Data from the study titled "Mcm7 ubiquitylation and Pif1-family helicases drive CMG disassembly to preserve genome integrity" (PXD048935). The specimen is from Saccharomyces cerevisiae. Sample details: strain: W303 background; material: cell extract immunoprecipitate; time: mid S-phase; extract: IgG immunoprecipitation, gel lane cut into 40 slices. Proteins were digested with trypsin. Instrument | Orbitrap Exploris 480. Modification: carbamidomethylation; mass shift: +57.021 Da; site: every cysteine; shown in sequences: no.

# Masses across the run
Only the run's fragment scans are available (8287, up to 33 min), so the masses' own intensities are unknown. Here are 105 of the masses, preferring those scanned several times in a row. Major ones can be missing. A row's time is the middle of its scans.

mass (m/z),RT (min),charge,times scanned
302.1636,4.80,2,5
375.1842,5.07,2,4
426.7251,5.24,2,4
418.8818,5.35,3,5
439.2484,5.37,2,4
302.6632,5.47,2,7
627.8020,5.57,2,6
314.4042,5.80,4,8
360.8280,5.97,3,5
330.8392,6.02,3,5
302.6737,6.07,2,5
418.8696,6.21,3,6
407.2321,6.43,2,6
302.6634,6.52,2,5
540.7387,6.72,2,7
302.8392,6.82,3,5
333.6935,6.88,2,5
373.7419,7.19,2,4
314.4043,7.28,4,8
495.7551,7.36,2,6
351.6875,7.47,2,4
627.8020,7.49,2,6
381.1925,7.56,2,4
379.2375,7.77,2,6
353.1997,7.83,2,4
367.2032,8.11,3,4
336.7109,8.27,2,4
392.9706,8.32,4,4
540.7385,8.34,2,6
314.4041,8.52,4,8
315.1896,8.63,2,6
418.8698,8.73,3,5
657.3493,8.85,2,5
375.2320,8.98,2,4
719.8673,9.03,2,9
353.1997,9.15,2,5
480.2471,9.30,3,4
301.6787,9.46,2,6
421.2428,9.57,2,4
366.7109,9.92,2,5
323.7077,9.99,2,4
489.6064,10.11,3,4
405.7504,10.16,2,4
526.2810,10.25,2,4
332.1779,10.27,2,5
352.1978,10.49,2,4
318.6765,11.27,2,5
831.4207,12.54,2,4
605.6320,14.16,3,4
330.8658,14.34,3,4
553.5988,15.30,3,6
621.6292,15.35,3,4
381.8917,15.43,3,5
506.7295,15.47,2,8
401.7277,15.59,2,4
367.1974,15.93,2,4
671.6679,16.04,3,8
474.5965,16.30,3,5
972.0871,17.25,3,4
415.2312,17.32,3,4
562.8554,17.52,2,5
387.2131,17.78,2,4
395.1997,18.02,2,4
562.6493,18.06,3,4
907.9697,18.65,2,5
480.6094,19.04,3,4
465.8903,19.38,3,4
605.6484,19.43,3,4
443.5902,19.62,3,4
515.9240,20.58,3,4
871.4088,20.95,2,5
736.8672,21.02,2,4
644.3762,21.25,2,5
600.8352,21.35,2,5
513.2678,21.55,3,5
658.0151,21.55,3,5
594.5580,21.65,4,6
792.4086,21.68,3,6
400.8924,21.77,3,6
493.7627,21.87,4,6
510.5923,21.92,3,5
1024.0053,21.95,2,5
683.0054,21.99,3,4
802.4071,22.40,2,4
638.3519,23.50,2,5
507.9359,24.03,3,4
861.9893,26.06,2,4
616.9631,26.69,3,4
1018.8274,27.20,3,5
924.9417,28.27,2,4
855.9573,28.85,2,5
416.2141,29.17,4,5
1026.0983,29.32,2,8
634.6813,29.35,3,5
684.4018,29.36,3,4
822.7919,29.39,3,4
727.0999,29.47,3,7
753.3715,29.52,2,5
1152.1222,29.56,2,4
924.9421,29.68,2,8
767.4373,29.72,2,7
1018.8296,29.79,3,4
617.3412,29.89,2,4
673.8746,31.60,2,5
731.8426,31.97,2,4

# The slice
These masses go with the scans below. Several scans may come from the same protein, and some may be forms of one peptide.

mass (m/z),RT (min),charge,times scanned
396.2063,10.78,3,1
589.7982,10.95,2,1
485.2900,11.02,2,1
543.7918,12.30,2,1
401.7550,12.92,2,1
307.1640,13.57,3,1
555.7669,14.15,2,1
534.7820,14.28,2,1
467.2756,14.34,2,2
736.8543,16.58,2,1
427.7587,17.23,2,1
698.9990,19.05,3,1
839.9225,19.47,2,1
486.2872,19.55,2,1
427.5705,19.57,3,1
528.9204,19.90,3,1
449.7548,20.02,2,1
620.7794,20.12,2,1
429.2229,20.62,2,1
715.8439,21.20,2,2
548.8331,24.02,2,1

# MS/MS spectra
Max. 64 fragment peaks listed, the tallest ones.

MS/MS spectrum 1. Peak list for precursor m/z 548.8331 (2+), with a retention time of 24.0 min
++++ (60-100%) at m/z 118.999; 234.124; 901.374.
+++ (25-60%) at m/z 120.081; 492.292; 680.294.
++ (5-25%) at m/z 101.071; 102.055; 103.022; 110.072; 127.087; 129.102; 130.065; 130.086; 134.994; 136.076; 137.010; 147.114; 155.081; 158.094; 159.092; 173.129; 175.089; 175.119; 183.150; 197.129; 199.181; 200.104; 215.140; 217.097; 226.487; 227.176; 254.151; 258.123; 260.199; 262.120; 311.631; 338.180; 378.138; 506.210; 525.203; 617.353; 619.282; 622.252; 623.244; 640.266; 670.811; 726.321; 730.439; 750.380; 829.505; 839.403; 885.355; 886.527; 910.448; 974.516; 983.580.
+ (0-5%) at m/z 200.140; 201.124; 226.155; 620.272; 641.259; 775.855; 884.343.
Top hit: IPGVILDELK
Certainty: high
Close rivals: none
Peak assignments: imm(E) (102.055); y1-H2O+ (129.102); y1-NH3+ (130.086); y1+ (147.114); a2+ (183.150); y2+ (260.199); y9++ (492.292); y5+ (617.353); y6+ (730.439); y7+ (829.505); y8+ (886.527); y9+ (983.580)

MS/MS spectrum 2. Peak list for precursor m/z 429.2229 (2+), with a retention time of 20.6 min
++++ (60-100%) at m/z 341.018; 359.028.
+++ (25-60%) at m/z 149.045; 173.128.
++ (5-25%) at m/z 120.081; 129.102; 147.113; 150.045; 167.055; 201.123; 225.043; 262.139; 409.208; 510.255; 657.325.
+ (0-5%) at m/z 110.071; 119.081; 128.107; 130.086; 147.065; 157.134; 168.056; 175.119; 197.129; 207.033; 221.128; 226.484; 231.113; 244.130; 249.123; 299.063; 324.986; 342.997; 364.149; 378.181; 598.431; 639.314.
Top hit: SLFTFDK
Certainty: very high
Close rivals: none
Peak assignments: imm(F) (120.081); y1-H2O+ (129.102); y1-NH3+ (130.086); y1+ (147.113); a2+ (173.128); b2+ (201.123); y2-H2O+ (244.130); y2+ (262.139); int TFD (364.149); y3+ (409.208); y4+ (510.255); y5-H2O+ (639.314); y5+ (657.325)

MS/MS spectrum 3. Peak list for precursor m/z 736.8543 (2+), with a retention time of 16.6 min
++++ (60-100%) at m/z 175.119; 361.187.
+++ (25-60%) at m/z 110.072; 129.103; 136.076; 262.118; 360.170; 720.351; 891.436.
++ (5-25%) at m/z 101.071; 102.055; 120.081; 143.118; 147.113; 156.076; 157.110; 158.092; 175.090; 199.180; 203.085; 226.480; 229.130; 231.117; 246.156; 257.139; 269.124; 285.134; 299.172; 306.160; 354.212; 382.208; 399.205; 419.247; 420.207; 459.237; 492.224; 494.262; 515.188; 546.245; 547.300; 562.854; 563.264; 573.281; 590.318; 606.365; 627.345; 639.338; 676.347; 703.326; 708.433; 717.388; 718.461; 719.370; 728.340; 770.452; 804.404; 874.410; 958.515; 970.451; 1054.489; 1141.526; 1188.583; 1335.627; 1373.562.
Top hit: HFDDPNTIISGEK
Certainty: moderate
Close rivals: none
Peak assignments: imm(E) (102.055); imm(H) (110.072); imm(F) (120.081); y1-H2O+ (129.103); y1+ (147.113); a2+ (257.139); b2+ (285.134); y4+ (420.207); b4+ (515.188); prec-NH3++ (728.340); y9+ (958.515); y11+ (1188.583); y12+ (1335.627)

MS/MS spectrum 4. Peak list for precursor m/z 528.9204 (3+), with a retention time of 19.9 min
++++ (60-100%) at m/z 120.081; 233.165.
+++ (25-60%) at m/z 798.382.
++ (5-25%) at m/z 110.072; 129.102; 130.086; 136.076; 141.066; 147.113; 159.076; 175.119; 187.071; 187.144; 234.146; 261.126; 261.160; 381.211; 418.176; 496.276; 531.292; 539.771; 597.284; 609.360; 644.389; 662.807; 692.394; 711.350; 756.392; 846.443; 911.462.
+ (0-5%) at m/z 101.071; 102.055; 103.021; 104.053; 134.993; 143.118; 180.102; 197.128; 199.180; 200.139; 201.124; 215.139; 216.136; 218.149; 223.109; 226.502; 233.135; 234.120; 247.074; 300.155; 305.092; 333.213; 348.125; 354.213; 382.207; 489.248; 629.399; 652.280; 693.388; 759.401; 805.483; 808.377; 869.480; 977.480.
Top hit: FLMDTMSDLKNNR
Certainty: very high
Close rivals: none
Peak assignments: imm(M) (104.053); imm(F) (120.081); y1+ (175.119); a2+ (233.165); int MD (247.074); b2+ (261.160); int MDT (348.125); y8++ (489.248); y4+ (531.292); y9++ (539.771); y10++ (597.284); y5+ (644.389); y11++ (662.807); y6+ (759.401); y7+ (846.443); y8+ (977.480)

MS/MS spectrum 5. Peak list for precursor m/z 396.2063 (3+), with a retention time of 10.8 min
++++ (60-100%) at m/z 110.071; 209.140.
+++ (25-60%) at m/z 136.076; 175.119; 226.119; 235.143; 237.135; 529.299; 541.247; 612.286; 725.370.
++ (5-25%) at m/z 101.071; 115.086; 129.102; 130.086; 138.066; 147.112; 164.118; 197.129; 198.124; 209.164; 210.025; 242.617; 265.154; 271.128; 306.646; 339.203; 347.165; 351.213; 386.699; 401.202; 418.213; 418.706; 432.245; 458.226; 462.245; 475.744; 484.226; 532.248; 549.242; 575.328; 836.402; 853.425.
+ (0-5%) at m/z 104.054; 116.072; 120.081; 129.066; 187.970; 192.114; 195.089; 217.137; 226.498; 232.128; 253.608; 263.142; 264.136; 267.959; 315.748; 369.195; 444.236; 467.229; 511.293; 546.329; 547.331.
Top hit: HVPQLAGHGDR
Certainty: very high
Close rivals: none
Peak assignments: imm(Q) (101.071); imm(H) (110.071); int AG (129.066); y1+ (175.119); int GH (195.089); int VP (197.129); int PQ-CO (198.124); a2+ (209.140); int PQ (226.119); b2+ (237.135); y4++ (242.617); y5++ (271.128); y6++ (306.646); int PQL (339.203); y3+ (347.165); y8-H2O++ (418.213); y8-NH3++ (418.706); b4-H2O+ (444.236); b4+ (462.245); y9-NH3++ (467.229); y9++ (475.744); y4+ (484.226); y5+ (541.247); b5+ (575.328); y6+ (612.286); y7+ (725.370); y8-NH3+ (836.402); y8+ (853.425)

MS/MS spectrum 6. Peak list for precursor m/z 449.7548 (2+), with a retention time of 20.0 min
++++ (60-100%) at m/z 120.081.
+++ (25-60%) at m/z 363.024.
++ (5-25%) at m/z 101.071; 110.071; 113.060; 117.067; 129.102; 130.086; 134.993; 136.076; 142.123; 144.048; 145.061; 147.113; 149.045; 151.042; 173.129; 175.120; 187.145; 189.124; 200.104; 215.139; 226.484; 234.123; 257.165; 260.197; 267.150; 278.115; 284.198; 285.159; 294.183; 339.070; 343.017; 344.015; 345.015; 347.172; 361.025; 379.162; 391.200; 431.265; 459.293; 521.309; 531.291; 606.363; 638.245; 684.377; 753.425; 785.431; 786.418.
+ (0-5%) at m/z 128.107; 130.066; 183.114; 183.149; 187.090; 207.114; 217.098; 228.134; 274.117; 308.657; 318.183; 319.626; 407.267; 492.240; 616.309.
Top hit: ITYNLFK
Certainty: very high
Close rivals: none
Peak assignments: imm(F) (120.081); y1-H2O+ (129.102); y1-NH3+ (130.086); imm(Y) (136.076); y1+ (147.113); a2+ (187.145); b2+ (215.139); y2+ (294.183); int TYN (379.162); int YNL (391.200); y3+ (407.267); b4+ (492.240); y4+ (521.309); y5+ (684.377); y6+ (785.431)

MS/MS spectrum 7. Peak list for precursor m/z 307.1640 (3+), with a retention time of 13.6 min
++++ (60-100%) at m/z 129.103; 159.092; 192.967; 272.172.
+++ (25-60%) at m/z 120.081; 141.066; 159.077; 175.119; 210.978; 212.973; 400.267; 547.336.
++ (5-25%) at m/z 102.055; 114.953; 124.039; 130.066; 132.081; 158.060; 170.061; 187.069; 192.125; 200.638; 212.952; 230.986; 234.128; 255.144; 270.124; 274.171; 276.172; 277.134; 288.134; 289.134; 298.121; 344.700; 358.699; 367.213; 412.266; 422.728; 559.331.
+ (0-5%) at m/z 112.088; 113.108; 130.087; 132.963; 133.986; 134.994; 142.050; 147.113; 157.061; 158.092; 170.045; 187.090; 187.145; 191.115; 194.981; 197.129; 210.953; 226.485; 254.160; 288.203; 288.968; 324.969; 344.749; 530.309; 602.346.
Top hit: GEWFKPR
Certainty: very high
Close rivals: none
Peak assignments: imm(E) (102.055); imm(R-NH3) (112.088); imm(F) (120.081); y1-NH3+ (158.092); a2+ (159.077); imm(W) (159.092); y1+ (175.119); b2+ (187.069); y3-NH3++ (192.125); y3++ (200.638); y2-H2O+ (254.160); y2-NH3+ (255.144); y2+ (272.172); y4++ (274.171); int FK (276.172); y5-NH3++ (358.699); y5++ (367.213); y3+ (400.267); y6-H2O++ (422.728); y4-NH3+ (530.309); y4+ (547.336)

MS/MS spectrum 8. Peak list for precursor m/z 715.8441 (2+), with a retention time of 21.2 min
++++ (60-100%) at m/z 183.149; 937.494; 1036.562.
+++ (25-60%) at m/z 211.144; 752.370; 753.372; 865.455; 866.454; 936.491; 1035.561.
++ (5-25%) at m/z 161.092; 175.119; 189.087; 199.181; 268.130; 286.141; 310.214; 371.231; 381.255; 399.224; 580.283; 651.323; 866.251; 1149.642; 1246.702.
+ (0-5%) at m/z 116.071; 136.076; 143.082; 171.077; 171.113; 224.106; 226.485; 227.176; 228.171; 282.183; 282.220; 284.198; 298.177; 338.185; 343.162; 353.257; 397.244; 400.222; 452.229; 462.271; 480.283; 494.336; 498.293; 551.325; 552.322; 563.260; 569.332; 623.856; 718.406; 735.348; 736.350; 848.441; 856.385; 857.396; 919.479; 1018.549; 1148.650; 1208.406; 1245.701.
Top hit: no reliable match

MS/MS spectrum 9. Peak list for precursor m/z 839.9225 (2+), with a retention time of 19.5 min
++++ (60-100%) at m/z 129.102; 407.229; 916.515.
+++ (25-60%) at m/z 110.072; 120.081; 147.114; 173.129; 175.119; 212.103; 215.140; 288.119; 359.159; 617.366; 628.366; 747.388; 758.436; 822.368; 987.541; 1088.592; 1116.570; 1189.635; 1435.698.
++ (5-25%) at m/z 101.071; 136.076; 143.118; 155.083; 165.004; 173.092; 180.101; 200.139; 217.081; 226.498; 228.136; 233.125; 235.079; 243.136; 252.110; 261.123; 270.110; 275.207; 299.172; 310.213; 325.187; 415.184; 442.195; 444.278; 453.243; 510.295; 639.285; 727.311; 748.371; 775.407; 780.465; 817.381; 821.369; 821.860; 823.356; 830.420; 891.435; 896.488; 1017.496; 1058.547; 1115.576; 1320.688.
Top hit: ATDAMTTAPTTPIPYK
Certainty: very high
Close rivals: none
Peak assignments: y1-H2O+ (129.102); imm(Y) (136.076); y1+ (147.114); b2-H2O+ (155.083); b2+ (173.092); b3-H2O+ (270.110); b3+ (288.119); b4+ (359.159); y3+ (407.229); int PTTPI (510.295); y5+ (617.366); y8+ (916.515); y9+ (987.541); y10+ (1088.592); y11+ (1189.635); y12+ (1320.688)

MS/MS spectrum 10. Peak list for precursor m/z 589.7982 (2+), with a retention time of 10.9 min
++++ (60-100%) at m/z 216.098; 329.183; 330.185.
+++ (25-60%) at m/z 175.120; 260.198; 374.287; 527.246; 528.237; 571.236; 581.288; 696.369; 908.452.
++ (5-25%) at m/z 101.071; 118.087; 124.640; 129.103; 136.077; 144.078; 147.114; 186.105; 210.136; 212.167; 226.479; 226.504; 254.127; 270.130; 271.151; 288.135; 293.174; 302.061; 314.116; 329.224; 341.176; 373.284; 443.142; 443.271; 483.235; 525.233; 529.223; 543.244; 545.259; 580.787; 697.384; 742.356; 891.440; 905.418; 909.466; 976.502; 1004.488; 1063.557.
Top hit: NRPDSATYVR
Certainty: very high
Close rivals: none
Peak assignments: imm(Y) (136.077); y1+ (175.120); b2-NH3+ (254.127); b2+ (271.151); b4+ (483.235); prec-NH3++ (581.288); y6+ (696.369); b7+ (742.356); b8+ (905.418); y8+ (908.452); b9+ (1004.488)

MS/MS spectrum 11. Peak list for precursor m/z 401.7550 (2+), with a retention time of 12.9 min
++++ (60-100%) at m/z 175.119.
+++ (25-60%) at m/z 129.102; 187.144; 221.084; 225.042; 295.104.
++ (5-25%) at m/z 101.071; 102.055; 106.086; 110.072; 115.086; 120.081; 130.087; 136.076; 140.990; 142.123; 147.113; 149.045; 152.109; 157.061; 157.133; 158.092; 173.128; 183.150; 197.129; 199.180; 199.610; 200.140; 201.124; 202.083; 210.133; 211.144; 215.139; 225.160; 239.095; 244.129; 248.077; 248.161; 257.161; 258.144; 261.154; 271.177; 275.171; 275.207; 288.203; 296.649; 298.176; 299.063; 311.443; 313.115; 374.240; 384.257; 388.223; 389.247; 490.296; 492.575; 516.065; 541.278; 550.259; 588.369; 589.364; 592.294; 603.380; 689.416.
Top hit: LTTIVQK
Certainty: high
Close rivals: none
Peak assignments: imm(Q) (101.071); y1-H2O+ (129.102); y1-NH3+ (130.087); y1+ (147.113); a2+ (187.144); b2-H2O+ (197.129); b2+ (215.139); y2-H2O+ (257.161); y2-NH3+ (258.144); y2+ (275.171); b3-H2O+ (298.176); y3+ (374.240); y5+ (588.369); y6+ (689.416)

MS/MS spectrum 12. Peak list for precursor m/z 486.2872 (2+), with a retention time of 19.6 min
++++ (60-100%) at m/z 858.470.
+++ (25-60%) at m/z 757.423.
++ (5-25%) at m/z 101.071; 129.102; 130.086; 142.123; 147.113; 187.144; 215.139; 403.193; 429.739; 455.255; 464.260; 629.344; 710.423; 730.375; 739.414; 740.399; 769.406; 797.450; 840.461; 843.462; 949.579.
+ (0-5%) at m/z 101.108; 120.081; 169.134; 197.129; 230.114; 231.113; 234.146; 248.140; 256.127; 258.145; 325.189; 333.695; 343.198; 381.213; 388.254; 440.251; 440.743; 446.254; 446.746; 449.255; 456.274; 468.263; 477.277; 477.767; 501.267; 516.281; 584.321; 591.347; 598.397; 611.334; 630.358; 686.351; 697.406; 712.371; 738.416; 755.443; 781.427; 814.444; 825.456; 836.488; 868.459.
Top hit: IYGHIIQK
Certainty: moderate
Close rivals: none
Peak assignments: imm(Q) (101.071); imm(K) (101.108); y1-H2O+ (129.102); y1-NH3+ (130.086); y1+ (147.113); y2-NH3+ (258.145); y3+ (388.254); y7++ (429.739); prec-H2O++ (477.277); prec-NH3++ (477.767); b5+ (584.321); b6+ (697.406); b7+ (825.456); y7+ (858.470)

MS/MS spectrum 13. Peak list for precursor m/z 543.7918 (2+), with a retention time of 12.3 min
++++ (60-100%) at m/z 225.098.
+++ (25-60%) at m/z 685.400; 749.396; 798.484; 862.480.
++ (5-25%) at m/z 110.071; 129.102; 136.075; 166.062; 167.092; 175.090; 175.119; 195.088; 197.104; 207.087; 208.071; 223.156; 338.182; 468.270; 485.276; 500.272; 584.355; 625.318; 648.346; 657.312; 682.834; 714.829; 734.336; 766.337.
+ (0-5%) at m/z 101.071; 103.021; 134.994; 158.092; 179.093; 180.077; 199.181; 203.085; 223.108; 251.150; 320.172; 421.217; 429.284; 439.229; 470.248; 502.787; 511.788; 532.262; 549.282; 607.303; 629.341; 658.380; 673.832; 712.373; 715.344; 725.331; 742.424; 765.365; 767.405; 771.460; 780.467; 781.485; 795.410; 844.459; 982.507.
Top hit: SHIFNIPMK
Certainty: high
Close rivals: none
Peak assignments: imm(H) (110.071); y1-H2O+ (129.102); a2+ (197.104); b2-H2O+ (207.087); b2+ (225.098); b3-H2O+ (320.172); b3+ (338.182); y8++ (500.272); b6+ (712.373); y6+ (749.396); y7+ (862.480); y8-NH3+ (982.507)

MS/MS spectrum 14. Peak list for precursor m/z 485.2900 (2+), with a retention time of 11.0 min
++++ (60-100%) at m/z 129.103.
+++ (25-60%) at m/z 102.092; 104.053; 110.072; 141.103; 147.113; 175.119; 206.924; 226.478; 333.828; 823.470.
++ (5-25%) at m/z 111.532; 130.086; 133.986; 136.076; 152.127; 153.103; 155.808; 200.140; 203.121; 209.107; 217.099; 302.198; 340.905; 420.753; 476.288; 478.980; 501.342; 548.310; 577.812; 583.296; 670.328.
Top hit: none found

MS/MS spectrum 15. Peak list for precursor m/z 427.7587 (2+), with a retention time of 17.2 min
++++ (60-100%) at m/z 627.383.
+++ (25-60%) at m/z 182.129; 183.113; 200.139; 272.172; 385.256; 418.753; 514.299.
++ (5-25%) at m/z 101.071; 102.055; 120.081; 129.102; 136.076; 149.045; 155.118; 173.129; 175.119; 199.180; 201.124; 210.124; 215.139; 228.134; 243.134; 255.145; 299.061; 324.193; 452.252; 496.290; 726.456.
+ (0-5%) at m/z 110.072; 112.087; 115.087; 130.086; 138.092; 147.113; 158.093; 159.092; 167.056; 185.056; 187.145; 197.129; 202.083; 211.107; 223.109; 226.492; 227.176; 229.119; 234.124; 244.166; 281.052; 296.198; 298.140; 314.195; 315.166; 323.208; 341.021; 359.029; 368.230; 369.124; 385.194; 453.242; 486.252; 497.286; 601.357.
Top hit: QVLEIPR
Certainty: very high
Close rivals: none
Peak assignments: a1+ (101.071); imm(E) (102.055); imm(R-NH3) (112.087); y1-NH3+ (158.093); y1+ (175.119); a2+ (200.139); b2-H2O+ (210.124); b2-NH3+ (211.107); int LE-CO (215.139); b2+ (228.134); int LE (243.134); y2-NH3+ (255.145); y2+ (272.172); y5++ (314.195); b3-H2O+ (323.208); b3-NH3+ (324.193); y3-NH3+ (368.230); y3+ (385.256); prec-H2O++ (418.753); b4-H2O+ (452.252); y4-H2O+ (496.290); y4+ (514.299); y5+ (627.383); y6+ (726.456)

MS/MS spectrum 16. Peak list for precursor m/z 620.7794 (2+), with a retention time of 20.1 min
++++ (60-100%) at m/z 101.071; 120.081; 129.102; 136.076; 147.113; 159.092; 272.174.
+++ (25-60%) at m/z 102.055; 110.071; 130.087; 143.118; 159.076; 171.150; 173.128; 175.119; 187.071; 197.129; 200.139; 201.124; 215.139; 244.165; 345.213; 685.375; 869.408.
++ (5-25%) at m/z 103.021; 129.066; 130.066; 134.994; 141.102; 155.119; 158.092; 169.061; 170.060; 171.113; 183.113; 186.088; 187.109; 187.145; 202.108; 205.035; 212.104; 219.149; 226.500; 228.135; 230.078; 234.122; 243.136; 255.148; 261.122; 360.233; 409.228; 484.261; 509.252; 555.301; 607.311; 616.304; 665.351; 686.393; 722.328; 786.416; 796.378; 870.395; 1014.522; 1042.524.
Top hit: DAGQFDFDPTK
Certainty: very high
Close rivals: none
Peak assignments: imm(Q) (101.071); imm(F) (120.081); y1-H2O+ (129.102); y1-NH3+ (130.087); y1+ (147.113); a2+ (159.076); b2-H2O+ (169.061); b2+ (187.071); y3+ (345.213); y5+ (607.311); y6+ (722.328); y7+ (869.408)

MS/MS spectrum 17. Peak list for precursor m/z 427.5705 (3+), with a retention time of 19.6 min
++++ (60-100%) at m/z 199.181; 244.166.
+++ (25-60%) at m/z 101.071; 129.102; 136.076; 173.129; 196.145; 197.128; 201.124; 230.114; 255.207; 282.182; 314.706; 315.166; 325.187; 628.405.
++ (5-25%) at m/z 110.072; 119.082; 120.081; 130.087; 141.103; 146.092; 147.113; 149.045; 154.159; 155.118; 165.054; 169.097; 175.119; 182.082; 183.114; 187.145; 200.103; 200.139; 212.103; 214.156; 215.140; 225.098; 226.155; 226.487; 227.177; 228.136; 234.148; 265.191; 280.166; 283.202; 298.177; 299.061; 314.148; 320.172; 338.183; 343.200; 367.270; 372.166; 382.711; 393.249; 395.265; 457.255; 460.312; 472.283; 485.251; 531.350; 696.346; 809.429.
Top hit: ISHFPNLIDPK
Certainty: very high
Close rivals: none
Peak assignments: imm(H) (110.072); imm(F) (120.081); y1-H2O+ (129.102); y1-NH3+ (130.087); y1+ (147.113); a2+ (173.129); b2-H2O+ (183.114); b2+ (201.124); y2-H2O+ (226.155); y2+ (244.166); b3-H2O+ (320.172); int PNL (325.187); b3+ (338.183); int SHF (372.166); a4+ (457.255); y4+ (472.283); b4+ (485.251); b6+ (696.346); b7+ (809.429)

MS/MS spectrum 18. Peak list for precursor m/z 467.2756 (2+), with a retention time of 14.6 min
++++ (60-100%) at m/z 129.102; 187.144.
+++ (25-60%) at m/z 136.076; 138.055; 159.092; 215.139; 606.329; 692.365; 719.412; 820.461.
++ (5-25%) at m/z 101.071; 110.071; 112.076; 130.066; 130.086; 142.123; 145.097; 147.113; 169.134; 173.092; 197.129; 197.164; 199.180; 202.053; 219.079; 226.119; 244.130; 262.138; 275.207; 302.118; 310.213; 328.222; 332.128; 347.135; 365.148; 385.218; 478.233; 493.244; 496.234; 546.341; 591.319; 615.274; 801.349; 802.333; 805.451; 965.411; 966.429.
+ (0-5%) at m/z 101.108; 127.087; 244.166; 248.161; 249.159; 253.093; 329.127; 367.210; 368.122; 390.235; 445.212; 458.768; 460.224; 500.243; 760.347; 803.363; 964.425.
Top hit: no confident match

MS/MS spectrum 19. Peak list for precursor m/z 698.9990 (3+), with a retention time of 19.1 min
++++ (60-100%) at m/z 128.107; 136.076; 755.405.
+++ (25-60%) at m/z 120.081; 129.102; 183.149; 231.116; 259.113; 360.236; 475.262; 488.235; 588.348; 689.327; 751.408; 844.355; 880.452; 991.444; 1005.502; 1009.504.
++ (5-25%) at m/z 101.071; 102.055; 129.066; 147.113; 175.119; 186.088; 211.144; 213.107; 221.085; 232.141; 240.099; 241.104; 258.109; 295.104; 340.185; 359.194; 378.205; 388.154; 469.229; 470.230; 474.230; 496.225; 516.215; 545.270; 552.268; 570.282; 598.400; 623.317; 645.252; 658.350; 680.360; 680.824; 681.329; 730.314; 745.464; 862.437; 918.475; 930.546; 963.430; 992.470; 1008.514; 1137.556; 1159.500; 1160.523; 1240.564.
Top hit: NRDTNENFVSYPLAPSDR
Certainty: very high
Close rivals: none
Peak assignments: imm(E) (102.055); imm(F) (120.081); imm(Y) (136.076); y1+ (175.119); y7++ (378.205); y4+ (474.230); b8++ (496.225); y5+ (545.270); y6+ (658.350); b6+ (730.314); y7+ (755.405); b7+ (844.355); y8+ (918.475); y9+ (1005.502); b10-H2O+ (1159.500)

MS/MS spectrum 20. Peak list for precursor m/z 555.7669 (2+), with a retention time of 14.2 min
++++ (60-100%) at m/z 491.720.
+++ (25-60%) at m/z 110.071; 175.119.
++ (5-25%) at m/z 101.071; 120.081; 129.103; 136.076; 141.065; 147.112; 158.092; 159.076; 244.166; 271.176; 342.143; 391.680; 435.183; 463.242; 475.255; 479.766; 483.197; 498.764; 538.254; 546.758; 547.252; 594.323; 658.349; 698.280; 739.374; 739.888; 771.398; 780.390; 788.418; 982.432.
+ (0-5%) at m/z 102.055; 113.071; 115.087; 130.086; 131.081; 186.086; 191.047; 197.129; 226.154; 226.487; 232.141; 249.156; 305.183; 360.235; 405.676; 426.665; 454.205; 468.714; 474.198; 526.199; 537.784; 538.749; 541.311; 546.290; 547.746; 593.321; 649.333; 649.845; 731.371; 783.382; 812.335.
Top hit: no reliable match

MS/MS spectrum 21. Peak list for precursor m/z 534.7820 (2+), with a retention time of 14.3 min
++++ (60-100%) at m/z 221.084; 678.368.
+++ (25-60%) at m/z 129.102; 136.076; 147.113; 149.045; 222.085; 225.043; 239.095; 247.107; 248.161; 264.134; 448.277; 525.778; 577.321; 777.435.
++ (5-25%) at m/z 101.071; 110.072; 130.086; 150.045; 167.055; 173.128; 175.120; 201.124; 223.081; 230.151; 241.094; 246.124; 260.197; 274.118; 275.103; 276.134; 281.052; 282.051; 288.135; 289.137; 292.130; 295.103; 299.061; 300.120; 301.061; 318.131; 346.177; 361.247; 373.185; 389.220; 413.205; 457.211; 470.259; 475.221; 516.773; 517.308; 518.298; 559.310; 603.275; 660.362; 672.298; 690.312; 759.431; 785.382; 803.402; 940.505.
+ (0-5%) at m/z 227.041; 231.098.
Top hit: QYVTESLTK
Certainty: very high
Close rivals: none
Peak assignments: a1+ (101.071); y1-H2O+ (129.102); y1-NH3+ (130.086); imm(Y) (136.076); y1+ (147.113); int VT-CO (173.128); int VT (201.124); y2-H2O+ (230.151); int TE (231.098); y2+ (248.161); a2+ (264.134); b2-H2O+ (274.118); b2-NH3+ (275.103); b2+ (292.130); int TES-H2O (300.120); int TES (318.131); y3+ (361.247); b3-H2O+ (373.185); y7++ (389.220); y4+ (448.277); b4-NH3+ (475.221); prec-H2O++ (525.778); y5-H2O+ (559.310); y5+ (577.321); b5-H2O+ (603.275); y6-H2O+ (660.362); y6+ (678.368); b6-H2O+ (690.312); y7-H2O+ (759.431); y7+ (777.435); b7-H2O+ (803.402); y8+ (940.505)

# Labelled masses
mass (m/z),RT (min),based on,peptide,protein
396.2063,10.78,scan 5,HVPQLAGHGDR,STU2
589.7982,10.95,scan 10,NRPDSATYVR,ADE3
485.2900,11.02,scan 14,no label,-
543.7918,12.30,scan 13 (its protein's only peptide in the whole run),SHIFNIPMK,UBA2 (rests on one peptide)
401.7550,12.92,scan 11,LTTIVQK,ADE3
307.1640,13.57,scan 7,GEWFKPR,ADE3
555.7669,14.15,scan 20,no label,-
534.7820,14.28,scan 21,QYVTESLTK,SGD1
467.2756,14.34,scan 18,no label,-
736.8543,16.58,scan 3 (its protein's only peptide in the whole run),HFDDPNTIISGEK (uncertain),"TOF2, if the peptide is right (rests on one peptide)"
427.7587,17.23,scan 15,QVLEIPR,SGD1
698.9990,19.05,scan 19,NRDTNENFVSYPLAPSDR,SGD1
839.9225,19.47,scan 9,ATDAMTTAPTTPIPYK,VIR1
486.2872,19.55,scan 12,IYGHIIQK (uncertain),"STU2, if the peptide is right"
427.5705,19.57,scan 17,ISHFPNLIDPK,VIR1
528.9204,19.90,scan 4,FLMDTMSDLKNNR,SGD1
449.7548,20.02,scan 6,ITYNLFK,RNY1
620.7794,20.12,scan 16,DAGQFDFDPTK,RNY1
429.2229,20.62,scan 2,SLFTFDK,VIR1
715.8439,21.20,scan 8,no label,-
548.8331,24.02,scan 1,IPGVILDELK,SGD1

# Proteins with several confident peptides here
- Scans 1, 4, 15, 19 and 21: 5 peptides of Suppressor of glycerol defect protein 1 (SGD1, Q06132). These scans cover residues 9-18, 170-187, 367-375, 528-540 and 675-681 of its 899 residues.
- Scans 2, 9 and 17: 3 peptides of Protein virilizer (VIR1, P53185). These scans cover residues 243-253, 453-459 and 827-842 of its 909 residues.
- Scans 6 and 16: 2 peptides of Ribonuclease T2-like (RNY1, Q02933). These scans cover residues 192-198 and 375-385 of its 434 residues.
- Scans 7, 10 and 11: 3 peptides of C-1-tetrahydrofolate synthase, cytoplasmic (ADE3, P07245). These scans cover residues 44-53, 221-227 and 838-844 of its 946 residues.